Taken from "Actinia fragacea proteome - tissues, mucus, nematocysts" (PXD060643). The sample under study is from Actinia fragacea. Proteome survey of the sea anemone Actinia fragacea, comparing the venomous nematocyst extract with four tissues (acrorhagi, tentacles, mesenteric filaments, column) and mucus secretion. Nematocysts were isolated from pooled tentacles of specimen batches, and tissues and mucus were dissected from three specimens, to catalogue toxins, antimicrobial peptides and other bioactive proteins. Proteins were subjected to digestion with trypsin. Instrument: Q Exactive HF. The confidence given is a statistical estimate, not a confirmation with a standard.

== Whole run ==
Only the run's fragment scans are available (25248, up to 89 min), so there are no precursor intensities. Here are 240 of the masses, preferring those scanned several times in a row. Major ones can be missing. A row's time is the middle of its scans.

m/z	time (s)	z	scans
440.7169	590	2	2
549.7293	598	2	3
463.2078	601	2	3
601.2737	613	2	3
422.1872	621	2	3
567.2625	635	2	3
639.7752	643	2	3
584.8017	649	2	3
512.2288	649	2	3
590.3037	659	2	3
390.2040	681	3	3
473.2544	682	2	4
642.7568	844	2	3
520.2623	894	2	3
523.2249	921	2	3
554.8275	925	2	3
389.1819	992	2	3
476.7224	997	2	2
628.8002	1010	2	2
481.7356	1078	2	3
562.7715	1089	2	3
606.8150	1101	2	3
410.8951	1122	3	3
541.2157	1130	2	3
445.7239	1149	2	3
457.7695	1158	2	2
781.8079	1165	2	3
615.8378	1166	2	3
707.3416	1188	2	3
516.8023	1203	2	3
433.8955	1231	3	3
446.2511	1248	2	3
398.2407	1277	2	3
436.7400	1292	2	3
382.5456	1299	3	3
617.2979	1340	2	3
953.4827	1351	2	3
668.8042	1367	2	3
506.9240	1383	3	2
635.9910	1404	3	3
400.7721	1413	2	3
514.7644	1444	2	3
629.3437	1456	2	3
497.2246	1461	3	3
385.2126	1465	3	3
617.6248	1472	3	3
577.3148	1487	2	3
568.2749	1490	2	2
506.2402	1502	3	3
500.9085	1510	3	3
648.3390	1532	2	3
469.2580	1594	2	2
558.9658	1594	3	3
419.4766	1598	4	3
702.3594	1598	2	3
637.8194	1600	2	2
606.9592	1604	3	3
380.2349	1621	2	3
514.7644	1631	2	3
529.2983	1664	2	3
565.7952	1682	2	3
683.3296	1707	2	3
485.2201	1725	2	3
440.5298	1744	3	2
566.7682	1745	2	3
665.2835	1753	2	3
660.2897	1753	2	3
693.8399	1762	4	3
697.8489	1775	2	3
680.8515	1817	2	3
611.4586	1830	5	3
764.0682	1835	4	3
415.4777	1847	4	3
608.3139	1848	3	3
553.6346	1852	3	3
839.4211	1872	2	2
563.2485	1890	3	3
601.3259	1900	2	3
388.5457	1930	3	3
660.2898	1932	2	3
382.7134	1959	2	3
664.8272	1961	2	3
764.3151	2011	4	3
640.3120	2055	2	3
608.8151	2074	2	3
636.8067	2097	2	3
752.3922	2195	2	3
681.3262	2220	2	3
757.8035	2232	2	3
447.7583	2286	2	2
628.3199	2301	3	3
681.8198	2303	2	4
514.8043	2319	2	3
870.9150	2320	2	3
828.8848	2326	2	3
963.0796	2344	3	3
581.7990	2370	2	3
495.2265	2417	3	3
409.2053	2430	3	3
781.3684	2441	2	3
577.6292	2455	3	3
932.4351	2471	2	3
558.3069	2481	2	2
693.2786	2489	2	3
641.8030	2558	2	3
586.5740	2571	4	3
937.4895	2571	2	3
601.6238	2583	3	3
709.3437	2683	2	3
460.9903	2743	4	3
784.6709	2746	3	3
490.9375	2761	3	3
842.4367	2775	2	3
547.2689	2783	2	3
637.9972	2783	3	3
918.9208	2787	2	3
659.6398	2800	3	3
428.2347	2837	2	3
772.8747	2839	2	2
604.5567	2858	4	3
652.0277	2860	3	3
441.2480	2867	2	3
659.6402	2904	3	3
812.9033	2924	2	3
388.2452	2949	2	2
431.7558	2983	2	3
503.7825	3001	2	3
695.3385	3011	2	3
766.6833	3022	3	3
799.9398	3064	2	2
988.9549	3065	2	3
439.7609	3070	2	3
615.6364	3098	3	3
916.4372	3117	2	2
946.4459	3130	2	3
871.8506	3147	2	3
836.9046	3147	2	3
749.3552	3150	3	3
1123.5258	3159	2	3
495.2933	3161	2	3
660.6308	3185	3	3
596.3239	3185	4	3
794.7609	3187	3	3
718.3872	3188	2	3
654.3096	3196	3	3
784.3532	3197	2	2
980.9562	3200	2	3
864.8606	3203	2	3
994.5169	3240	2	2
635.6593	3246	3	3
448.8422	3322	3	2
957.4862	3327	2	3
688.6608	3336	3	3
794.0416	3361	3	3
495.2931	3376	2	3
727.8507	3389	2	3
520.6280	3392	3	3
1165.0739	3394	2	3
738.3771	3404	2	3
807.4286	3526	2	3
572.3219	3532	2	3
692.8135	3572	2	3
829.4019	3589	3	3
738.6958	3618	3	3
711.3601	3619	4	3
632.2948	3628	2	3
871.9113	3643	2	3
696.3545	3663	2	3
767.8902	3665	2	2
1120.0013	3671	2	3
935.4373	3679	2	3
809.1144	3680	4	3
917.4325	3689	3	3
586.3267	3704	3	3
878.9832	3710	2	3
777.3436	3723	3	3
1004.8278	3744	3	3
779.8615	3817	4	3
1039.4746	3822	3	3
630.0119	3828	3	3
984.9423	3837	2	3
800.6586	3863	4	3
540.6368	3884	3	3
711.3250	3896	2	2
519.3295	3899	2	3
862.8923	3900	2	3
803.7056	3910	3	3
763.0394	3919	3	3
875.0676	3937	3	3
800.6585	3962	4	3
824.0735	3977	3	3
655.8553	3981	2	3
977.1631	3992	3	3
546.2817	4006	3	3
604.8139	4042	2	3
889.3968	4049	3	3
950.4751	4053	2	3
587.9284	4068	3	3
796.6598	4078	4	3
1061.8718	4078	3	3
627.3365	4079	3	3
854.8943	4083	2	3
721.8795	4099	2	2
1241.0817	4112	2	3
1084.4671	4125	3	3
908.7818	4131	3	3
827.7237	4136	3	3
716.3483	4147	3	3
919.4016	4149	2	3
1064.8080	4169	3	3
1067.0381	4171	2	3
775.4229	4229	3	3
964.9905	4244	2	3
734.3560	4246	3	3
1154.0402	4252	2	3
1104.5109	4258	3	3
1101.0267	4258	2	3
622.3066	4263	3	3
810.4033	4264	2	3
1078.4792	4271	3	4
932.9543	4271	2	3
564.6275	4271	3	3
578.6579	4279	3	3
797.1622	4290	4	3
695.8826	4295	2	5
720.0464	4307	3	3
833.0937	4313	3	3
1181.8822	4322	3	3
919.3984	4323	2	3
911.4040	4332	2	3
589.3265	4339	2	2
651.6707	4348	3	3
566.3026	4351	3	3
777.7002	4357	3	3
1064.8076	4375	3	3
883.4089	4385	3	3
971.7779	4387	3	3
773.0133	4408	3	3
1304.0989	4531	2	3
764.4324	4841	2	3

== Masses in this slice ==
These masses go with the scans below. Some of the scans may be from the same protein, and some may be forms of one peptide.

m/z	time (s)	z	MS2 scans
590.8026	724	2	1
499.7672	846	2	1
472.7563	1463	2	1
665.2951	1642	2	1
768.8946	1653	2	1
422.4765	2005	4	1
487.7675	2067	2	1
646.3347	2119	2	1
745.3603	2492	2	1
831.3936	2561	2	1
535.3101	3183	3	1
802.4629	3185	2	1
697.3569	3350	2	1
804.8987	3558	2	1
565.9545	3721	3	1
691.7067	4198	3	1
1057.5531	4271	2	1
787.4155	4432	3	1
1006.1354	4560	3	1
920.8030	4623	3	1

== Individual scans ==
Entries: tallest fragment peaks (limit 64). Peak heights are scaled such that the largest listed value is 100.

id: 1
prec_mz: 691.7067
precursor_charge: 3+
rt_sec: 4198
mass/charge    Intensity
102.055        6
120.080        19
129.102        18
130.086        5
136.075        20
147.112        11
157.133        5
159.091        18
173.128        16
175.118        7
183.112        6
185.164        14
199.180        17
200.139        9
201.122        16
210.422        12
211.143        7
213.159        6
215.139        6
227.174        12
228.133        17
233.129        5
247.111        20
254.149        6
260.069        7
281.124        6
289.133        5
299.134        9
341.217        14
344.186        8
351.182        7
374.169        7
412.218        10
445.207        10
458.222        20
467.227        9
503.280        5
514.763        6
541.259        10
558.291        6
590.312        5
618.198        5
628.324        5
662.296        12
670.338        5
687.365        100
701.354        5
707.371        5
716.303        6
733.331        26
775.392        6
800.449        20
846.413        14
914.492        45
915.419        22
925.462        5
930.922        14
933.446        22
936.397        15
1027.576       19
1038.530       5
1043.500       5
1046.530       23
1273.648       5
Top candidate: KC[Carbamidomethyl]PFEAISIINLPSNLEK
ID confidence: very high, 99%
Peak annotations: 102.055 -> imm(E), 120.080 -> imm(F), 129.102 -> y_1-H2O, 130.086 -> y_1-NH3, 147.112 -> y_1, 173.128 -> internal-IS-CO, 183.112 -> internal-IS-H2O, 199.180 -> internal-II-CO, 200.139 -> internal-IN-CO, 201.122 -> internal-IS, 211.143 -> internal-LP, 227.174 -> internal-II, 228.133 -> internal-IN, 281.124 -> internal-PSN-H2O, 289.133 -> b_2, 299.134 -> internal-PSN, 341.217 -> internal-IIN, 344.186 -> y_6++, 374.169 -> internal-PFE, 412.218 -> internal-NLPS, 445.207 -> internal-PFEA, 458.222 -> b_8-H2O++, 467.227 -> b_8++, 503.280 -> y_4, 514.763 -> b_9-H2O++, 541.259 -> internal-PSNLE, 558.291 -> internal-PFEAI, 590.312 -> y_5, 628.324 -> b_11-H2O++, 662.296 -> b_5, 670.338 -> y_6-NH3, 687.365 -> y_6, 716.303 -> b_6-NH3, 733.331 -> b_6, 800.449 -> y_7, 846.413 -> b_7, 914.492 -> y_8, 933.446 -> b_8, 1027.576 -> y_9, 1046.530 -> b_9, 1273.648 -> b_11

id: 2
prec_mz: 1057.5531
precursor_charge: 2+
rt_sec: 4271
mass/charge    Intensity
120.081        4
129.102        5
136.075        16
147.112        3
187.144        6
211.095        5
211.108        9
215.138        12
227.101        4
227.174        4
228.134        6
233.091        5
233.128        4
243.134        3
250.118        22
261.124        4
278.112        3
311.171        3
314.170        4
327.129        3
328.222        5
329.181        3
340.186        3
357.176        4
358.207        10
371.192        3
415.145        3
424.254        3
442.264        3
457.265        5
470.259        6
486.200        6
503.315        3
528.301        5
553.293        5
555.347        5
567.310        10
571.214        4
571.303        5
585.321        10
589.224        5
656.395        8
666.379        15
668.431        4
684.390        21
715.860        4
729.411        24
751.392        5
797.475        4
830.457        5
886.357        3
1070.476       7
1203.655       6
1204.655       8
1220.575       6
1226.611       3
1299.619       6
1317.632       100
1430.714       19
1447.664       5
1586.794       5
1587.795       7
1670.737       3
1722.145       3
Top candidate: TLLEAGVIPGSDMTPEAALTK
ID confidence: very high, 99%
Peak annotations: 129.102 -> y_1-H2O, 147.112 -> y_1, 187.144 -> a_2, 215.138 -> b_2, 227.101 -> internal-PE, 227.174 -> internal-LL, 228.134 -> internal-AGV, 243.134 -> internal-LE, 314.170 -> internal-LEA, 328.222 -> b_3, 357.176 -> internal-EAGV, 371.192 -> internal-LEAG, 457.265 -> b_4, 503.315 -> y_5, 528.301 -> b_5, 567.310 -> b_6-H2O, 585.321 -> b_6, 589.224 -> internal-PGSDMT, 656.395 -> a_7, 666.379 -> b_7-H2O, 684.390 -> b_7, 715.860 -> y_14++, 729.411 -> y_7, 797.475 -> b_8, 830.457 -> y_8, 1220.575 -> y_12, 1299.619 -> y_13-H2O, 1317.632 -> y_13, 1430.714 -> y_14, 1586.794 -> y_16, 1587.795 -> y_16 13C

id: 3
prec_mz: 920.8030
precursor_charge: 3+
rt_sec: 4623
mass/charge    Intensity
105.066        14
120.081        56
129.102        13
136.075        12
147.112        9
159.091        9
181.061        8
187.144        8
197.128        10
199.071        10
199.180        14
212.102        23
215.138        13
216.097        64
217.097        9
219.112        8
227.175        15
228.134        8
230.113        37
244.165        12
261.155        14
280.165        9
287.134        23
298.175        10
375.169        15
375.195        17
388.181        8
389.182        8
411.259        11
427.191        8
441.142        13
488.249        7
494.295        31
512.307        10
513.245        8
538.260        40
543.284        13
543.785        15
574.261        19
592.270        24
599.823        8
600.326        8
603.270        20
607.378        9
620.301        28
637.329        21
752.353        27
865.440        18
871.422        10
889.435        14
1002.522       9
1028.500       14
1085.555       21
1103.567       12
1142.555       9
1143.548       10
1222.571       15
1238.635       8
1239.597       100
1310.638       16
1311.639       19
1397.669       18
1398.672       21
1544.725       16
Top candidate: SQATGFPSLITIFSAPNYLDVYNNK
ID confidence: very high, 99%
Peak annotations: 120.081 -> imm(F), 129.102 -> y_1-H2O, 136.075 -> imm(Y), 147.112 -> y_1, 187.144 -> internal-IT-CO, 197.128 -> internal-IT-H2O, 199.071 -> b_2-NH3, 199.180 -> internal-LI-CO, 212.102 -> internal-PN, 215.138 -> internal-IT, 216.097 -> b_2, 227.175 -> internal-LI, 230.113 -> internal-ATG, 261.155 -> y_2, 280.165 -> internal-PSL-H2O, 287.134 -> b_3, 298.175 -> internal-PSL, 375.195 -> y_3, 388.181 -> b_4, 389.182 -> internal-GFPS, 411.259 -> internal-PSLI, 427.191 -> b_5-H2O, 488.249 -> internal-PNYL, 512.307 -> internal-PSLIT, 538.260 -> y_4, 574.261 -> b_6-H2O, 592.270 -> b_6, 620.301 -> y_10++, 637.329 -> y_5, 752.353 -> y_6, 865.440 -> y_7, 871.422 -> b_9-H2O, 889.435 -> b_9, 1002.522 -> b_10, 1028.500 -> y_8, 1085.555 -> b_11-H2O, 1103.567 -> b_11, 1222.571 -> y_10-NH3, 1239.597 -> y_10, 1310.638 -> y_11, 1311.639 -> y_11 13C, 1397.669 -> y_12, 1398.672 -> y_12 13C, 1544.725 -> y_13

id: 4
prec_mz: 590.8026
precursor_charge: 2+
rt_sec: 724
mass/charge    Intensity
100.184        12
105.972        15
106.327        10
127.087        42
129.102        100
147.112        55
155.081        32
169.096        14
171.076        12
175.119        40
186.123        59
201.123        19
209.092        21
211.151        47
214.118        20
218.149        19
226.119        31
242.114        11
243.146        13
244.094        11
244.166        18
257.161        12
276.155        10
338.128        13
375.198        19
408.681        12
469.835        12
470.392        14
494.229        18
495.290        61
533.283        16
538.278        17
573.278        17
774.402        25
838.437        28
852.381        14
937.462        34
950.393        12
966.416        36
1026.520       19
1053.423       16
Top candidate: GPSTSQQPPGPK
ID confidence: high, 85%
Peak annotations: 127.087 -> a_2, 129.102 -> y_1-H2O, 147.112 -> y_1, 155.081 -> b_2, 214.118 -> a_3, 242.114 -> b_3, 244.166 -> y_2, 495.290 -> y_5, 838.437 -> y_8, 1026.520 -> y_10

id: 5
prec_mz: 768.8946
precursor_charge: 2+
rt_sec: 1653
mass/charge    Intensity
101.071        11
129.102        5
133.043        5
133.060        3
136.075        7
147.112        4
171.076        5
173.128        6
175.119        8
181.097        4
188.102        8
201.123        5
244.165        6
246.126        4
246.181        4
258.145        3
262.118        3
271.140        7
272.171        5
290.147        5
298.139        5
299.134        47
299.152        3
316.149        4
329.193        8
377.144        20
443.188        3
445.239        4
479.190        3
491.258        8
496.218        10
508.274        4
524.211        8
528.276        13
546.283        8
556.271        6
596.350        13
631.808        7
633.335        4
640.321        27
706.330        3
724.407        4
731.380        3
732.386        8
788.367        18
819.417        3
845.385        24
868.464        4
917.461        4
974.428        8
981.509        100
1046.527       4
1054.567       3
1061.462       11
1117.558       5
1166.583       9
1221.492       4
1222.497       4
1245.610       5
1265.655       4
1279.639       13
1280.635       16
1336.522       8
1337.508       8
Top candidate: unknown

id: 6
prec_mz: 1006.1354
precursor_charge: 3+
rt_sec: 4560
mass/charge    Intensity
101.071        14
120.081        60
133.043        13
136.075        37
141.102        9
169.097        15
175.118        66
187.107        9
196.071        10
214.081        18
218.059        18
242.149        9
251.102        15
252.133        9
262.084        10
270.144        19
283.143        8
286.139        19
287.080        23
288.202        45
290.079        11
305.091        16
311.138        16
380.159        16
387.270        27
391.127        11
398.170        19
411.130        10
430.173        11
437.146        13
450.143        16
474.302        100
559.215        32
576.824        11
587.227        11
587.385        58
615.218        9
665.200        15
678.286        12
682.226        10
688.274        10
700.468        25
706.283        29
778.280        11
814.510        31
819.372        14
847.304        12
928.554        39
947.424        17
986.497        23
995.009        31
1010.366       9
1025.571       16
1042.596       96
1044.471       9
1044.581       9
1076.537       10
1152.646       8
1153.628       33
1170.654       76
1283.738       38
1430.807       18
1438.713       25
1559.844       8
Top candidate: GC[Carbamidomethyl]SYFYSYPATC[Carbamidomethyl]EFLQNNNLLSVIR
ID confidence: very high, 99%
Peak annotations: 101.071 -> imm(Q), 120.081 -> imm(F), 133.043 -> imm(C(cam)), 136.075 -> imm(Y), 141.102 -> internal-PA-CO, 169.097 -> internal-PA, 175.118 -> y_1, 187.107 -> internal-SV, 218.059 -> b_2, 242.149 -> internal-LQ, 251.102 -> internal-SY, 252.133 -> internal-PAT-H2O, 262.084 -> internal-TC[Carbamidomethyl], 270.144 -> internal-PAT, 283.143 -> internal-YF-CO, 287.080 -> b_3-H2O, 288.202 -> y_2, 290.079 -> internal-C[Carbamidomethyl]E, 305.091 -> b_3, 311.138 -> internal-YF, 380.159 -> internal-SYF-H2O, 387.270 -> y_3, 391.127 -> internal-TC[Carbamidomethyl]E, 398.170 -> internal-SYF, 411.130 -> internal-C[Carbamidomethyl]SY, 430.173 -> internal-PATC[Carbamidomethyl], 437.146 -> internal-C[Carbamidomethyl]EF, 450.143 -> b_4-H2O, 474.302 -> y_4, 559.215 -> internal-PATC[Carbamidomethyl]E, 576.824 -> y_10-H2O++, 587.227 -> a_5, 587.385 -> y_5, 615.218 -> b_5, 700.468 -> y_6, 706.283 -> internal-PATC[Carbamidomethyl]EF, 778.280 -> b_6, 814.510 -> y_7, 847.304 -> b_7-H2O, 928.554 -> y_8, 986.497 -> y_17-NH3++, 995.009 -> y_17++, 1010.366 -> b_8-H2O, 1025.571 -> y_9-NH3, 1042.596 -> y_9, 1076.537 -> y_18++, 1152.646 -> y_10-H2O, 1153.628 -> y_10-NH3, 1170.654 -> y_10, 1283.738 -> y_11, 1430.807 -> y_12, 1559.844 -> y_13

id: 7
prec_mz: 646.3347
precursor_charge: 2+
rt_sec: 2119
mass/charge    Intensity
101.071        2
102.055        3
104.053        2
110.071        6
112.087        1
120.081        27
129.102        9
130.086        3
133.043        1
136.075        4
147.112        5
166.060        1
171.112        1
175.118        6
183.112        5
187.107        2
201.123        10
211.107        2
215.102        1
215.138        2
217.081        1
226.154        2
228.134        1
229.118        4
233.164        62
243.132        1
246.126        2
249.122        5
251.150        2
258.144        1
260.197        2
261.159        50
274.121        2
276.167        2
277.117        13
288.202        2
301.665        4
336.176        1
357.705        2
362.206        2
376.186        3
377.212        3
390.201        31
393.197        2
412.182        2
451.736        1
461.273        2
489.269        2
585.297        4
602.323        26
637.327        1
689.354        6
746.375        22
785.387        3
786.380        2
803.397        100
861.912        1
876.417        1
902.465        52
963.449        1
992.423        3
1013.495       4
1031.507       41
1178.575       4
Top candidate: LFEVGGSPQTTR
ID confidence: very high, 99%
Peak annotations: 101.071 -> imm(Q), 102.055 -> imm(E), 112.087 -> imm(R-NH3), 120.081 -> imm(F), 175.118 -> y_1, 201.123 -> internal-EV-CO, 211.107 -> internal-EV-H2O, 229.118 -> internal-EV, 233.164 -> a_2, 249.122 -> internal-FE-CO, 261.159 -> b_2, 276.167 -> y_2, 277.117 -> internal-FE, 336.176 -> y_6-H2O++, 362.206 -> a_3, 376.186 -> internal-FEV, 377.212 -> y_3, 390.201 -> b_3, 393.197 -> y_8-H2O++, 451.736 -> y_9++, 461.273 -> a_4, 489.269 -> b_4, 585.297 -> b_6-H2O, 602.323 -> y_5, 637.327 -> precursor-H2O++, 689.354 -> y_6, 746.375 -> y_7, 785.387 -> y_8-H2O, 803.397 -> y_8, 902.465 -> y_9, 1013.495 -> y_10-H2O, 1031.507 -> y_10, 1178.575 -> y_11

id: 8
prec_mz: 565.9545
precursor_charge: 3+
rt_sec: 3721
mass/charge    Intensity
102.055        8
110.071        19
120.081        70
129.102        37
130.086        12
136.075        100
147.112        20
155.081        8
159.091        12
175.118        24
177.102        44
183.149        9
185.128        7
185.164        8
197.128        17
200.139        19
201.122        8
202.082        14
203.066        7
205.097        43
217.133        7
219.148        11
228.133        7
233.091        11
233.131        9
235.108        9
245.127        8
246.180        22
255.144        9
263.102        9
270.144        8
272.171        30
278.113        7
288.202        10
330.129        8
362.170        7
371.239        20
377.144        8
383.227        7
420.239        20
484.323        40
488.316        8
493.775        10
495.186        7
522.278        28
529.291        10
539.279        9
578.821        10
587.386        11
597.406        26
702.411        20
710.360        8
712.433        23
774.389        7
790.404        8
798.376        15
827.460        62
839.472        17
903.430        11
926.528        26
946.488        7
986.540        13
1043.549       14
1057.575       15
Top candidate: YNDFVAFHDVLISR
ID confidence: very high, 99%
Peak annotations: 110.071 -> imm(H), 120.081 -> imm(F), 136.075 -> imm(Y), 175.118 -> y_1, 278.113 -> b_2, 362.170 -> internal-DFV, 377.144 -> internal-NDF, 420.239 -> y_7++, 488.316 -> y_4, 493.775 -> y_8++, 529.291 -> y_9++, 578.821 -> y_10++, 587.386 -> y_5, 702.411 -> y_6, 839.472 -> y_7, 986.540 -> y_8, 1057.575 -> y_9
Probable second peptide in the scan: GFVDDIIVPR (2+), giving 205.097 -> b_2, 272.171 -> y_2, 371.239 -> y_3, 484.323 -> y_4, 597.406 -> y_5, 712.433 -> y_6, 827.460 -> y_7, 926.528 -> y_8

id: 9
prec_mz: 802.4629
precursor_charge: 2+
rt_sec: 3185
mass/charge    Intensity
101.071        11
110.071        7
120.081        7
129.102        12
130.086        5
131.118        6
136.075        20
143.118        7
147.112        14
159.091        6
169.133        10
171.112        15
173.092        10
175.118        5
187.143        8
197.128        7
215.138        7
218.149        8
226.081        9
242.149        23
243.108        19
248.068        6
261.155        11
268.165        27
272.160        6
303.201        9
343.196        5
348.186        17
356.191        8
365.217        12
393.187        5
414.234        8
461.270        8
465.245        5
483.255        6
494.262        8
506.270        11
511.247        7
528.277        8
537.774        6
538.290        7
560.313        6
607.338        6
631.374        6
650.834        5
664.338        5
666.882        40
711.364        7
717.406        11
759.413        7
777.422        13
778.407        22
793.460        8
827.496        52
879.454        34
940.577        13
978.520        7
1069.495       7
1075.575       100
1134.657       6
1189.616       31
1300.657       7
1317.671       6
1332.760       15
Top candidate: GLTPTGHLPVGLLSGGK
ID confidence: very high, 99%
Peak annotations: 110.071 -> imm(H), 129.102 -> y_1-H2O, 130.086 -> y_1-NH3, 143.118 -> a_2, 147.112 -> y_1, 171.112 -> b_2, 261.155 -> y_3, 272.160 -> b_3, 348.186 -> y_4, 393.187 -> internal-PTGH, 461.270 -> y_5, 506.270 -> internal-PTGHL, 631.374 -> y_7, 664.338 -> b_7, 666.882 -> y_14++, 717.406 -> y_15++, 759.413 -> b_8-H2O, 777.422 -> b_8, 793.460 -> precursor-H2O++, 827.496 -> y_9, 940.577 -> y_10, 1134.657 -> y_12, 1332.760 -> y_14
Probable second peptide in the scan: ATIQNPVTGNLEFAK (2+), giving 173.092 -> b_2, 218.149 -> y_2, 365.217 -> y_3, 414.234 -> b_4, 494.262 -> y_4, 528.277 -> b_5, 607.338 -> y_5, 778.407 -> y_7, 879.454 -> y_8, 978.520 -> y_9, 1075.575 -> y_10, 1189.616 -> y_11, 1317.671 -> y_12

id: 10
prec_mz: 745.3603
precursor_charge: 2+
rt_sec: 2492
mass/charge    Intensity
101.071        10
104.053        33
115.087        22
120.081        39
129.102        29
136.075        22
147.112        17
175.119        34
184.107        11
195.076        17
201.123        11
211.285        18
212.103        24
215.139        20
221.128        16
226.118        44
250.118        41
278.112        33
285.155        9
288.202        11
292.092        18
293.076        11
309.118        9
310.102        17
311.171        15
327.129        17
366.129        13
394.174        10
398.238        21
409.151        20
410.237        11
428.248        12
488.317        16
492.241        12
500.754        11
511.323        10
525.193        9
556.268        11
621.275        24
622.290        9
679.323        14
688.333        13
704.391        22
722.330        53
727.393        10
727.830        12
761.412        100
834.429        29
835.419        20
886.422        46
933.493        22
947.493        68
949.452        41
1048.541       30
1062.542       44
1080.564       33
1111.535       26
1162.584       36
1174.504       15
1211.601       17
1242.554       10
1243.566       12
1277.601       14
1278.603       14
Top candidate: not identified

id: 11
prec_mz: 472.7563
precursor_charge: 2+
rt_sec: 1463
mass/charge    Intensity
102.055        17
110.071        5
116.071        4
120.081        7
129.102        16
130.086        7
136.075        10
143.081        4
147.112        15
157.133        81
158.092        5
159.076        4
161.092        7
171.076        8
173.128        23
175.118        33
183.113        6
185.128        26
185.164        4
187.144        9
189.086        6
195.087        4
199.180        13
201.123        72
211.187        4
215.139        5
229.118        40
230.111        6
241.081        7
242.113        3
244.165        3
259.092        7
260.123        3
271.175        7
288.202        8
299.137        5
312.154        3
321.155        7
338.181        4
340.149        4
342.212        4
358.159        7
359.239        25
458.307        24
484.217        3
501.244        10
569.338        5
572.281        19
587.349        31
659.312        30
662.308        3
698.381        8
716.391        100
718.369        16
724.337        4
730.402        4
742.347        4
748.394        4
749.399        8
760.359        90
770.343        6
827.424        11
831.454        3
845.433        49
Top candidate: VEEEVALR
ID confidence: very high, 99%
Peak annotations: 102.055 -> imm(E), 157.133 -> internal-AL-CO, 158.092 -> y_1-NH3, 175.118 -> y_1, 185.128 -> internal-AL, 201.123 -> a_2, 229.118 -> b_2, 241.081 -> internal-EE-H2O, 259.092 -> internal-EE, 271.175 -> y_2-NH3, 288.202 -> y_2, 340.149 -> b_3-H2O, 342.212 -> y_3-NH3, 358.159 -> b_3, 359.239 -> y_3, 458.307 -> y_4, 569.338 -> y_5-H2O, 587.349 -> y_5, 698.381 -> y_6-H2O, 716.391 -> y_6, 827.424 -> y_7-H2O, 845.433 -> y_7

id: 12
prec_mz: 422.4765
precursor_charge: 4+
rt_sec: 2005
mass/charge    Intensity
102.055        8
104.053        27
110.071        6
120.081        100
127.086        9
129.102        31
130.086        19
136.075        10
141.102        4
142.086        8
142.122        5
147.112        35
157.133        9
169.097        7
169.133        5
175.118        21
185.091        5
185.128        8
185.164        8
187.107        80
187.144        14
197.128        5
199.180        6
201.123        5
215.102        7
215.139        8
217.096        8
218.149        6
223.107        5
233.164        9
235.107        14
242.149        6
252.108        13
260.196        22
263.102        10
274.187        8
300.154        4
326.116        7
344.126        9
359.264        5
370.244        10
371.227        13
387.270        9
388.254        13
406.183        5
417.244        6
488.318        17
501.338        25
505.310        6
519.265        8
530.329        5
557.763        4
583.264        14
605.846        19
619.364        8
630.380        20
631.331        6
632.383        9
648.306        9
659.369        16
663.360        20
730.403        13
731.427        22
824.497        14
Top candidate: DVFDSNGKPRPDVLK
ID confidence: very high, 99%
Peak annotations: 120.081 -> imm(F), 129.102 -> y_1-H2O, 130.086 -> y_1-NH3, 147.112 -> y_1, 187.107 -> a_2, 215.102 -> b_2, 260.196 -> y_2, 359.264 -> y_3, 505.310 -> y_9++, 605.846 -> y_11++, 663.360 -> y_12++, 824.497 -> y_7

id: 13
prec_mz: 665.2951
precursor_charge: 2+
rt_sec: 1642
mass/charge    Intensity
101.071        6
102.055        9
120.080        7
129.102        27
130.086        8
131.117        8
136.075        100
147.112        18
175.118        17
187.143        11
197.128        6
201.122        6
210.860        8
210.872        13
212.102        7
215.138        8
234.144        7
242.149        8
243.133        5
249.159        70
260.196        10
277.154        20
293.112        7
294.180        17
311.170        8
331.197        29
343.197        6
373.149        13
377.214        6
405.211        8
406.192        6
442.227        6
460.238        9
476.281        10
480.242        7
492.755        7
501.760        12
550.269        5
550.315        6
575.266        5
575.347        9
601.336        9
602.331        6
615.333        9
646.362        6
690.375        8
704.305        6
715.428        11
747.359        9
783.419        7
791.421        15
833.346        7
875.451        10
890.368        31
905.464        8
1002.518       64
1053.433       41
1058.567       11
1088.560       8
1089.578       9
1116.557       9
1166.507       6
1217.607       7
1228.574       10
Top candidate: YLYGEEDEPSK
ID confidence: very high, 99%
Peak annotations: 102.055 -> imm(E), 129.102 -> y_1-H2O, 130.086 -> y_1-NH3, 136.075 -> imm(Y), 147.112 -> y_1, 234.144 -> y_2, 249.159 -> a_2, 277.154 -> b_2, 331.197 -> y_3, 442.227 -> y_4-H2O, 460.238 -> y_4, 575.266 -> y_5, 704.305 -> y_6, 833.346 -> y_7, 890.368 -> y_8, 1053.433 -> y_9, 1166.507 -> y_10

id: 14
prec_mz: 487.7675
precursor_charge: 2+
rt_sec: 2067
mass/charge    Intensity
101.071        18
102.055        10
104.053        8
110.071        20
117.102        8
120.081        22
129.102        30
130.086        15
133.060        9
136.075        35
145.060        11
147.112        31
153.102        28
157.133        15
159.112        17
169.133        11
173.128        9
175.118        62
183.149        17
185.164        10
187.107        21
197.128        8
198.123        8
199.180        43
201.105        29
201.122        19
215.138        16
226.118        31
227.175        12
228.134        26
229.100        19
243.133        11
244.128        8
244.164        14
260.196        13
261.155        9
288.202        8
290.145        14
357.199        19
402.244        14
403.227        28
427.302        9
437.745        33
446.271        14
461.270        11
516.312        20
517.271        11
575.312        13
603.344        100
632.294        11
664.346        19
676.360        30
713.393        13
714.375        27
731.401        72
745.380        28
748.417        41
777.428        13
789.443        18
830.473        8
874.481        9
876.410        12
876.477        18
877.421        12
Top candidate: GSVQSILDR
ID confidence: very high, 99%
Peak annotations: 101.071 -> imm(Q), 145.060 -> b_2, 175.118 -> y_1, 226.118 -> b_3-H2O, 244.128 -> b_3, 290.145 -> y_2, 357.199 -> y_6-H2O++, 403.227 -> y_3, 516.312 -> y_4, 603.344 -> y_5, 713.393 -> y_6-H2O, 714.375 -> y_6-NH3, 731.401 -> y_6, 830.473 -> y_7

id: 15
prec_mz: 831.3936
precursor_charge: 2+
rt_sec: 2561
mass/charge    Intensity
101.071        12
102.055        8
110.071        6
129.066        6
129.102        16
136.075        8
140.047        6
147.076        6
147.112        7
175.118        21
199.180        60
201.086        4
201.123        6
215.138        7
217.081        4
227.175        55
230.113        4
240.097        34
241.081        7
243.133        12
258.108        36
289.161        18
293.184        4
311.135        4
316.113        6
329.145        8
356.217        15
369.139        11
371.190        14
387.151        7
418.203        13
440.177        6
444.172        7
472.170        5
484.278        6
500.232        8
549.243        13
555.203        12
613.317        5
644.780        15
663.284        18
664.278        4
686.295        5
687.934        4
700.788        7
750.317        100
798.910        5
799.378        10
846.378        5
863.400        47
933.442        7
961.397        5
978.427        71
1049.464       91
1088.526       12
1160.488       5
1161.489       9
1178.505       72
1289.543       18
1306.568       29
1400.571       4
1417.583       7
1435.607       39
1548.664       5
Top candidate: ILEQEADISNMENR
ID confidence: very high, 99%
Peak annotations: 101.071 -> imm(Q), 102.055 -> imm(E), 175.118 -> y_1, 199.180 -> a_2, 201.086 -> internal-EA, 201.123 -> internal-IS, 215.138 -> internal-LE-CO, 227.175 -> b_2, 230.113 -> internal-EQ-CO, 240.097 -> internal-EQ-H2O, 243.133 -> internal-LE, 258.108 -> internal-EQ, 289.161 -> y_2, 311.135 -> internal-QEA-H2O, 316.113 -> internal-EAD, 329.145 -> internal-QEA, 356.217 -> b_3, 369.139 -> internal-EQE-H2O, 371.190 -> internal-LEQ, 387.151 -> internal-EQE, 418.203 -> y_3, 444.172 -> internal-QEAD, 484.278 -> b_4, 500.232 -> internal-LEQE, 549.243 -> y_4, 613.317 -> b_5, 644.780 -> y_11-H2O++, 663.284 -> y_5, 750.317 -> y_6, 799.378 -> b_7, 846.378 -> y_7-NH3, 863.400 -> y_7, 961.397 -> y_8-NH3, 978.427 -> y_8, 1049.464 -> y_9, 1160.488 -> y_10-H2O, 1161.489 -> y_10-NH3, 1178.505 -> y_10, 1289.543 -> y_11-NH3, 1306.568 -> y_11, 1417.583 -> y_12-H2O, 1435.607 -> y_12

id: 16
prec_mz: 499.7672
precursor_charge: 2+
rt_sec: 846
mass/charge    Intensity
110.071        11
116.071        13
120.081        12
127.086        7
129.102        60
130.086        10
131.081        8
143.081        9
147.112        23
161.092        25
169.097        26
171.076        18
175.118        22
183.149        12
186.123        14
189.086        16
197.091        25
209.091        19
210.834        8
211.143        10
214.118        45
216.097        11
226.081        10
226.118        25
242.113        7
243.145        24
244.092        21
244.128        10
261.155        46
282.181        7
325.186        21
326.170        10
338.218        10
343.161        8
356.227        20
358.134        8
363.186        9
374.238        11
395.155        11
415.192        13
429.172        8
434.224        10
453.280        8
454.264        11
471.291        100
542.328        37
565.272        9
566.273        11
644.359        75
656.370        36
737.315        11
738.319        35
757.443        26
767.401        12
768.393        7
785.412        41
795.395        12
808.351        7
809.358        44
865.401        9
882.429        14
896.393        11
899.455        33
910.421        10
Top candidate: VNERMPPR
ID confidence: low, 40%
Also possible: VNNPVSSPGK, very low, 25%
Peak annotations (first sequence): 175.118 -> y_1, 186.123 -> a_2, 197.091 -> b_2-NH3, 214.118 -> b_2, 343.161 -> b_3, 656.370 -> y_5, 767.401 -> y_6-H2O, 768.393 -> y_6-NH3, 785.412 -> y_6, 882.429 -> y_7-NH3, 899.455 -> y_7

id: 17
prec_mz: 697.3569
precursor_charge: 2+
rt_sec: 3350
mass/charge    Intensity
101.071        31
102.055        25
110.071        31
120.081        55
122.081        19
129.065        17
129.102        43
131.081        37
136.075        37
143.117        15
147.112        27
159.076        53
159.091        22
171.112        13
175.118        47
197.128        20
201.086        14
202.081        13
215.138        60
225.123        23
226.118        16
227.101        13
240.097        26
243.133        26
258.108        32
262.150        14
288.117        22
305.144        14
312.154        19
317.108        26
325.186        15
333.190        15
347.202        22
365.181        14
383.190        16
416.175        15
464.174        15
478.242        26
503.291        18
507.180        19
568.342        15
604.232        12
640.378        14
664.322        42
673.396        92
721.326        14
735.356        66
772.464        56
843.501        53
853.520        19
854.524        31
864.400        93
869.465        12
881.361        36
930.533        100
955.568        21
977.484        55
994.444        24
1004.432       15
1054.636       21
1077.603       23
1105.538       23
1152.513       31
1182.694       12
Top candidate: DSNFSAVGLQLSR
ID confidence: very high, 99%
Peak annotations: 101.071 -> imm(Q), 120.081 -> imm(F), 175.118 -> y_1, 262.150 -> y_2, 317.108 -> b_3, 464.174 -> b_4, 503.291 -> y_4, 604.232 -> b_6-H2O, 673.396 -> y_6, 772.464 -> y_7, 843.501 -> y_8, 930.533 -> y_9, 1077.603 -> y_10
Probable second peptide in the scan: SAEQLEAWMATR (2+), giving 159.076 -> b_2, 288.117 -> b_3, 347.202 -> y_3, 416.175 -> b_4, 478.242 -> y_4, 664.322 -> y_5, 735.356 -> y_6, 864.400 -> y_7, 977.484 -> y_8, 1105.538 -> y_9

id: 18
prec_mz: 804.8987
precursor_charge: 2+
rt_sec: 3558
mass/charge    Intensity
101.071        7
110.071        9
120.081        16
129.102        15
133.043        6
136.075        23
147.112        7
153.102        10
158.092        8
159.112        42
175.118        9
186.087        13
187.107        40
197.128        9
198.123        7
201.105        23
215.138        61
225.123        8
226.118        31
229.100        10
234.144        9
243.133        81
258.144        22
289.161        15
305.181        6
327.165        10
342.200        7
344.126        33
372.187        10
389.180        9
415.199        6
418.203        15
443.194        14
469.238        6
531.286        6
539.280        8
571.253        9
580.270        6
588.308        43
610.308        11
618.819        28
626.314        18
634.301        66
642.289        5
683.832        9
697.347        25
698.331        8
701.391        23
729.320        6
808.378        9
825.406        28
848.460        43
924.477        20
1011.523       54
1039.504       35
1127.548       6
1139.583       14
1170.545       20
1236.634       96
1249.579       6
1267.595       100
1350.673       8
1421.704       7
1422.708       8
Top candidate: ELVPMDVQASFSASK
ID confidence: very high, 99%
Peak annotations: 101.071 -> imm(Q), 120.081 -> imm(F), 129.102 -> y_1-H2O, 147.112 -> y_1, 197.128 -> internal-VP, 201.105 -> internal-PM-CO, 215.138 -> a_2, 225.123 -> b_2-H2O, 229.100 -> internal-PM, 234.144 -> y_2, 243.133 -> b_2, 305.181 -> y_3, 342.200 -> b_3, 344.126 -> internal-PMD, 443.194 -> internal-VPMD, 539.280 -> y_5, 571.253 -> internal-PMDVQ, 626.314 -> y_6, 634.301 -> y_12++, 642.289 -> internal-PMDVQA, 683.832 -> y_13++, 697.347 -> y_7, 808.378 -> y_8-NH3, 825.406 -> y_8, 924.477 -> y_9, 1039.504 -> y_10, 1170.545 -> y_11, 1249.579 -> y_12-H2O, 1267.595 -> y_12
Probable second peptide in the scan: SVANPQYFLGIEGGR (2+), giving 175.118 -> y_1, 187.107 -> b_2, 258.144 -> b_3, 289.161 -> y_3, 372.187 -> b_4, 418.203 -> y_4, 469.238 -> b_5, 531.286 -> y_5, 588.308 -> y_6, 701.391 -> y_7, 848.460 -> y_8, 1011.523 -> y_9, 1139.583 -> y_10, 1236.634 -> y_11, 1350.673 -> y_12, 1421.704 -> y_13

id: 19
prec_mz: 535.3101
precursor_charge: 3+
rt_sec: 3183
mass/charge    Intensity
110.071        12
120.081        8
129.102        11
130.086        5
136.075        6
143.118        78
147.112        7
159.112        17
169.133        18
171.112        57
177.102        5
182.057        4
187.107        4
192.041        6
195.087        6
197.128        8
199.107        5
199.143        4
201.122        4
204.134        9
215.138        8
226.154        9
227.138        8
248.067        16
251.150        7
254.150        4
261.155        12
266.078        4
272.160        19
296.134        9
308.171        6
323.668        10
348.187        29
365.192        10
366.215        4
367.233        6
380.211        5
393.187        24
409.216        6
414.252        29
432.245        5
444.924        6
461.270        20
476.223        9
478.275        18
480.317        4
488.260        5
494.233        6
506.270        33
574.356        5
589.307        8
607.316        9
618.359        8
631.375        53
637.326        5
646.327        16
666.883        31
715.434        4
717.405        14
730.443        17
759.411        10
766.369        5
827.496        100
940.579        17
The same neutral mass as scan 9, at another charge and at about the same time. Recurring here: that scan's y_3, y_4, y_5, y_7, y_9, y_10, y_14++ and y_15++.
Top candidate: GLTPTGHLPVGLLSGGK
ID confidence: very high, 99%
Peak annotations: 110.071 -> imm(H), 129.102 -> y_1-H2O, 130.086 -> y_1-NH3, 143.118 -> a_2, 147.112 -> y_1, 169.133 -> internal-PV-CO, 171.112 -> b_2, 187.107 -> y_2-NH3, 195.087 -> internal-GH, 197.128 -> internal-PV, 199.107 -> internal-TP, 201.122 -> internal-LS, 204.134 -> y_2, 215.138 -> internal-LT, 251.150 -> internal-HL, 254.150 -> b_3-H2O, 261.155 -> y_3, 272.160 -> b_3, 296.134 -> internal-TGH, 308.171 -> internal-GHL, 323.668 -> b_7-H2O++, 348.187 -> y_4, 367.233 -> internal-LPVG, 380.211 -> b_8-H2O++, 393.187 -> internal-PTGH, 409.216 -> internal-TGHL, 414.252 -> y_9++, 444.924 -> y_14+++, 461.270 -> y_5, 478.275 -> b_10-H2O++, 480.317 -> internal-PVGLL, 506.270 -> internal-PTGHL, 574.356 -> y_6, 618.359 -> y_13++, 631.375 -> y_7, 646.327 -> b_7-H2O, 666.883 -> y_14++, 717.405 -> y_15++, 730.443 -> y_8, 759.411 -> b_8-H2O, 827.496 -> y_9, 940.579 -> y_10

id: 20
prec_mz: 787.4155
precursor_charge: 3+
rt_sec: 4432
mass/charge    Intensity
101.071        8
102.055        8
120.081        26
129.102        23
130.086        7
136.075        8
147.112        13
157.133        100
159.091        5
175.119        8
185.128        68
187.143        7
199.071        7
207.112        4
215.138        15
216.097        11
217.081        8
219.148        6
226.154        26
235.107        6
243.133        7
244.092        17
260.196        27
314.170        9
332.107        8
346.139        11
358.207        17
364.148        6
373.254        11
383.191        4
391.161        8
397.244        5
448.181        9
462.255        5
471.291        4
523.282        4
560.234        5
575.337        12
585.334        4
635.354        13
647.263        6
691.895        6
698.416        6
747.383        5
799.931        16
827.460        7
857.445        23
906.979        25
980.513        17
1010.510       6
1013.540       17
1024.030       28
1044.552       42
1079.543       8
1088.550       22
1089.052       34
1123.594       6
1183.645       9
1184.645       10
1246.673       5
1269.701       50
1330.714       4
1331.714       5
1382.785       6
Top candidate: ALESFVDSELPKPSLGDLSDLK
ID confidence: very high, 99%
Peak annotations: 102.055 -> imm(E), 120.081 -> imm(F), 129.102 -> y_1-H2O, 130.086 -> y_1-NH3, 147.112 -> y_1, 157.133 -> a_2, 185.128 -> b_2, 199.071 -> internal-ES-H2O, 207.112 -> internal-SF-CO, 215.138 -> internal-LE-CO, 217.081 -> internal-ES, 226.154 -> internal-PK, 235.107 -> internal-SF, 243.133 -> internal-LE, 260.196 -> y_2, 314.170 -> b_3, 332.107 -> internal-DSE, 346.139 -> internal-ESF-H2O, 364.148 -> internal-ESF, 383.191 -> b_4-H2O, 462.255 -> y_4, 575.337 -> y_5, 635.354 -> y_12++, 691.895 -> y_13++, 747.383 -> y_7, 799.931 -> y_15++, 857.445 -> y_16++, 906.979 -> y_17++, 980.513 -> y_18++, 1024.030 -> y_19++, 1044.552 -> y_10, 1079.543 -> y_20-H2O++, 1088.550 -> y_20++, 1089.052 -> y_20++ 13C, 1269.701 -> y_12, 1382.785 -> y_13

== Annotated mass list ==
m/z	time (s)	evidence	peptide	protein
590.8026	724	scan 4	GPSTSQQPPGPK	Vacuolar protein sorting-associated protein 33A-like (A0A6P8HQR9)
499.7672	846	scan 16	VNERMPPR (only a guess)	Serine/threonine-protein phosphatase (A0A6P8ID42), if the peptide is right
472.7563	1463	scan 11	VEEEVALR	Serine/threonine-protein phosphatase (A0A6P8ID42)
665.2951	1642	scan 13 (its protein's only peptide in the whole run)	YLYGEEDEPSK	17S U2 SnRNP complex component HTATSF1 (A0A6P8IT25) (rests on one peptide)
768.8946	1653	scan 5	not assigned	-
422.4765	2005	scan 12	DVFDSNGKPRPDVLK	Serine/threonine-protein phosphatase (A0A6P8ID42)
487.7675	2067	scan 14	GSVQSILDR	ATP-binding cassette sub-family E member 1-like (A0A6P8HPF7)
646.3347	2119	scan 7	LFEVGGSPQTTR	Serine/threonine-protein phosphatase (A0A6P8ID42)
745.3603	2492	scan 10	not assigned	-
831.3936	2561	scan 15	ILEQEADISNMENR	Sorting nexin-8-like (A0A6P8IL34)
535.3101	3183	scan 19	GLTPTGHLPVGLLSGGK	Serine/threonine-protein phosphatase (A0A6P8ID42)
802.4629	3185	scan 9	GLTPTGHLPVGLLSGGK	Serine/threonine-protein phosphatase (A0A6P8ID42)
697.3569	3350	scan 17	DSNFSAVGLQLSR	Vacuolar protein sorting-associated protein 33A-like (A0A6P8HQR9)
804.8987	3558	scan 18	ELVPMDVQASFSASK	Sorting nexin-8-like (A0A6P8IL34)
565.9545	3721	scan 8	YNDFVAFHDVLISR	Sorting nexin-8-like (A0A6P8IL34)
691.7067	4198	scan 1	KC[Carbamidomethyl]PFEAISIINLPSNLEK	ATP-binding cassette sub-family E member 1-like (A0A6P8HPF7)
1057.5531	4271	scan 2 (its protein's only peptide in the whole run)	TLLEAGVIPGSDMTPEAALTK	asparaginase (A0A6P8HV36) (rests on one peptide)
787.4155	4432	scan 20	ALESFVDSELPKPSLGDLSDLK	Sorting nexin-8-like (A0A6P8IL34)
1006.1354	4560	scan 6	GC[Carbamidomethyl]SYFYSYPATC[Carbamidomethyl]EFLQNNNLLSVIR	Serine/threonine-protein phosphatase (A0A6P8ID42)
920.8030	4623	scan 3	SQATGFPSLITIFSAPNYLDVYNNK	Serine/threonine-protein phosphatase (A0A6P8ID42)

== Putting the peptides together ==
- Scans 1 and 14: 2 peptides of ATP-binding cassette sub-family E member 1-like (LOC116291513, A0A6P8HPF7, Actinia tenebrosa). These scans cover residues 74-91 and 192-200 of its 610 residues.
- Scans 3, 6, 7, 9, 11, 12 and 19: 6 peptides of Serine/threonine-protein phosphatase (LOC116299393, A0A6P8ID42, Actinia tenebrosa). These scans cover residues 30-44, 53-60, 98-109, 252-276, 291-315 and 422-438 of its 481 residues. Scan 16 may belong here too.
- Scans 4 and 17: 2 peptides of Vacuolar protein sorting-associated protein 33A-like (LOC116294063, A0A6P8HQR9, Actinia tenebrosa). These scans cover residues 282-293 and 309-321 of its 619 residues.
- Scans 8, 15, 18 and 20: 4 peptides of Sorting nexin-8-like (LOC116302372, A0A6P8IL34, Actinia tenebrosa). These scans cover residues 88-109, 170-183, 268-282 and 435-448 of its 517 residues.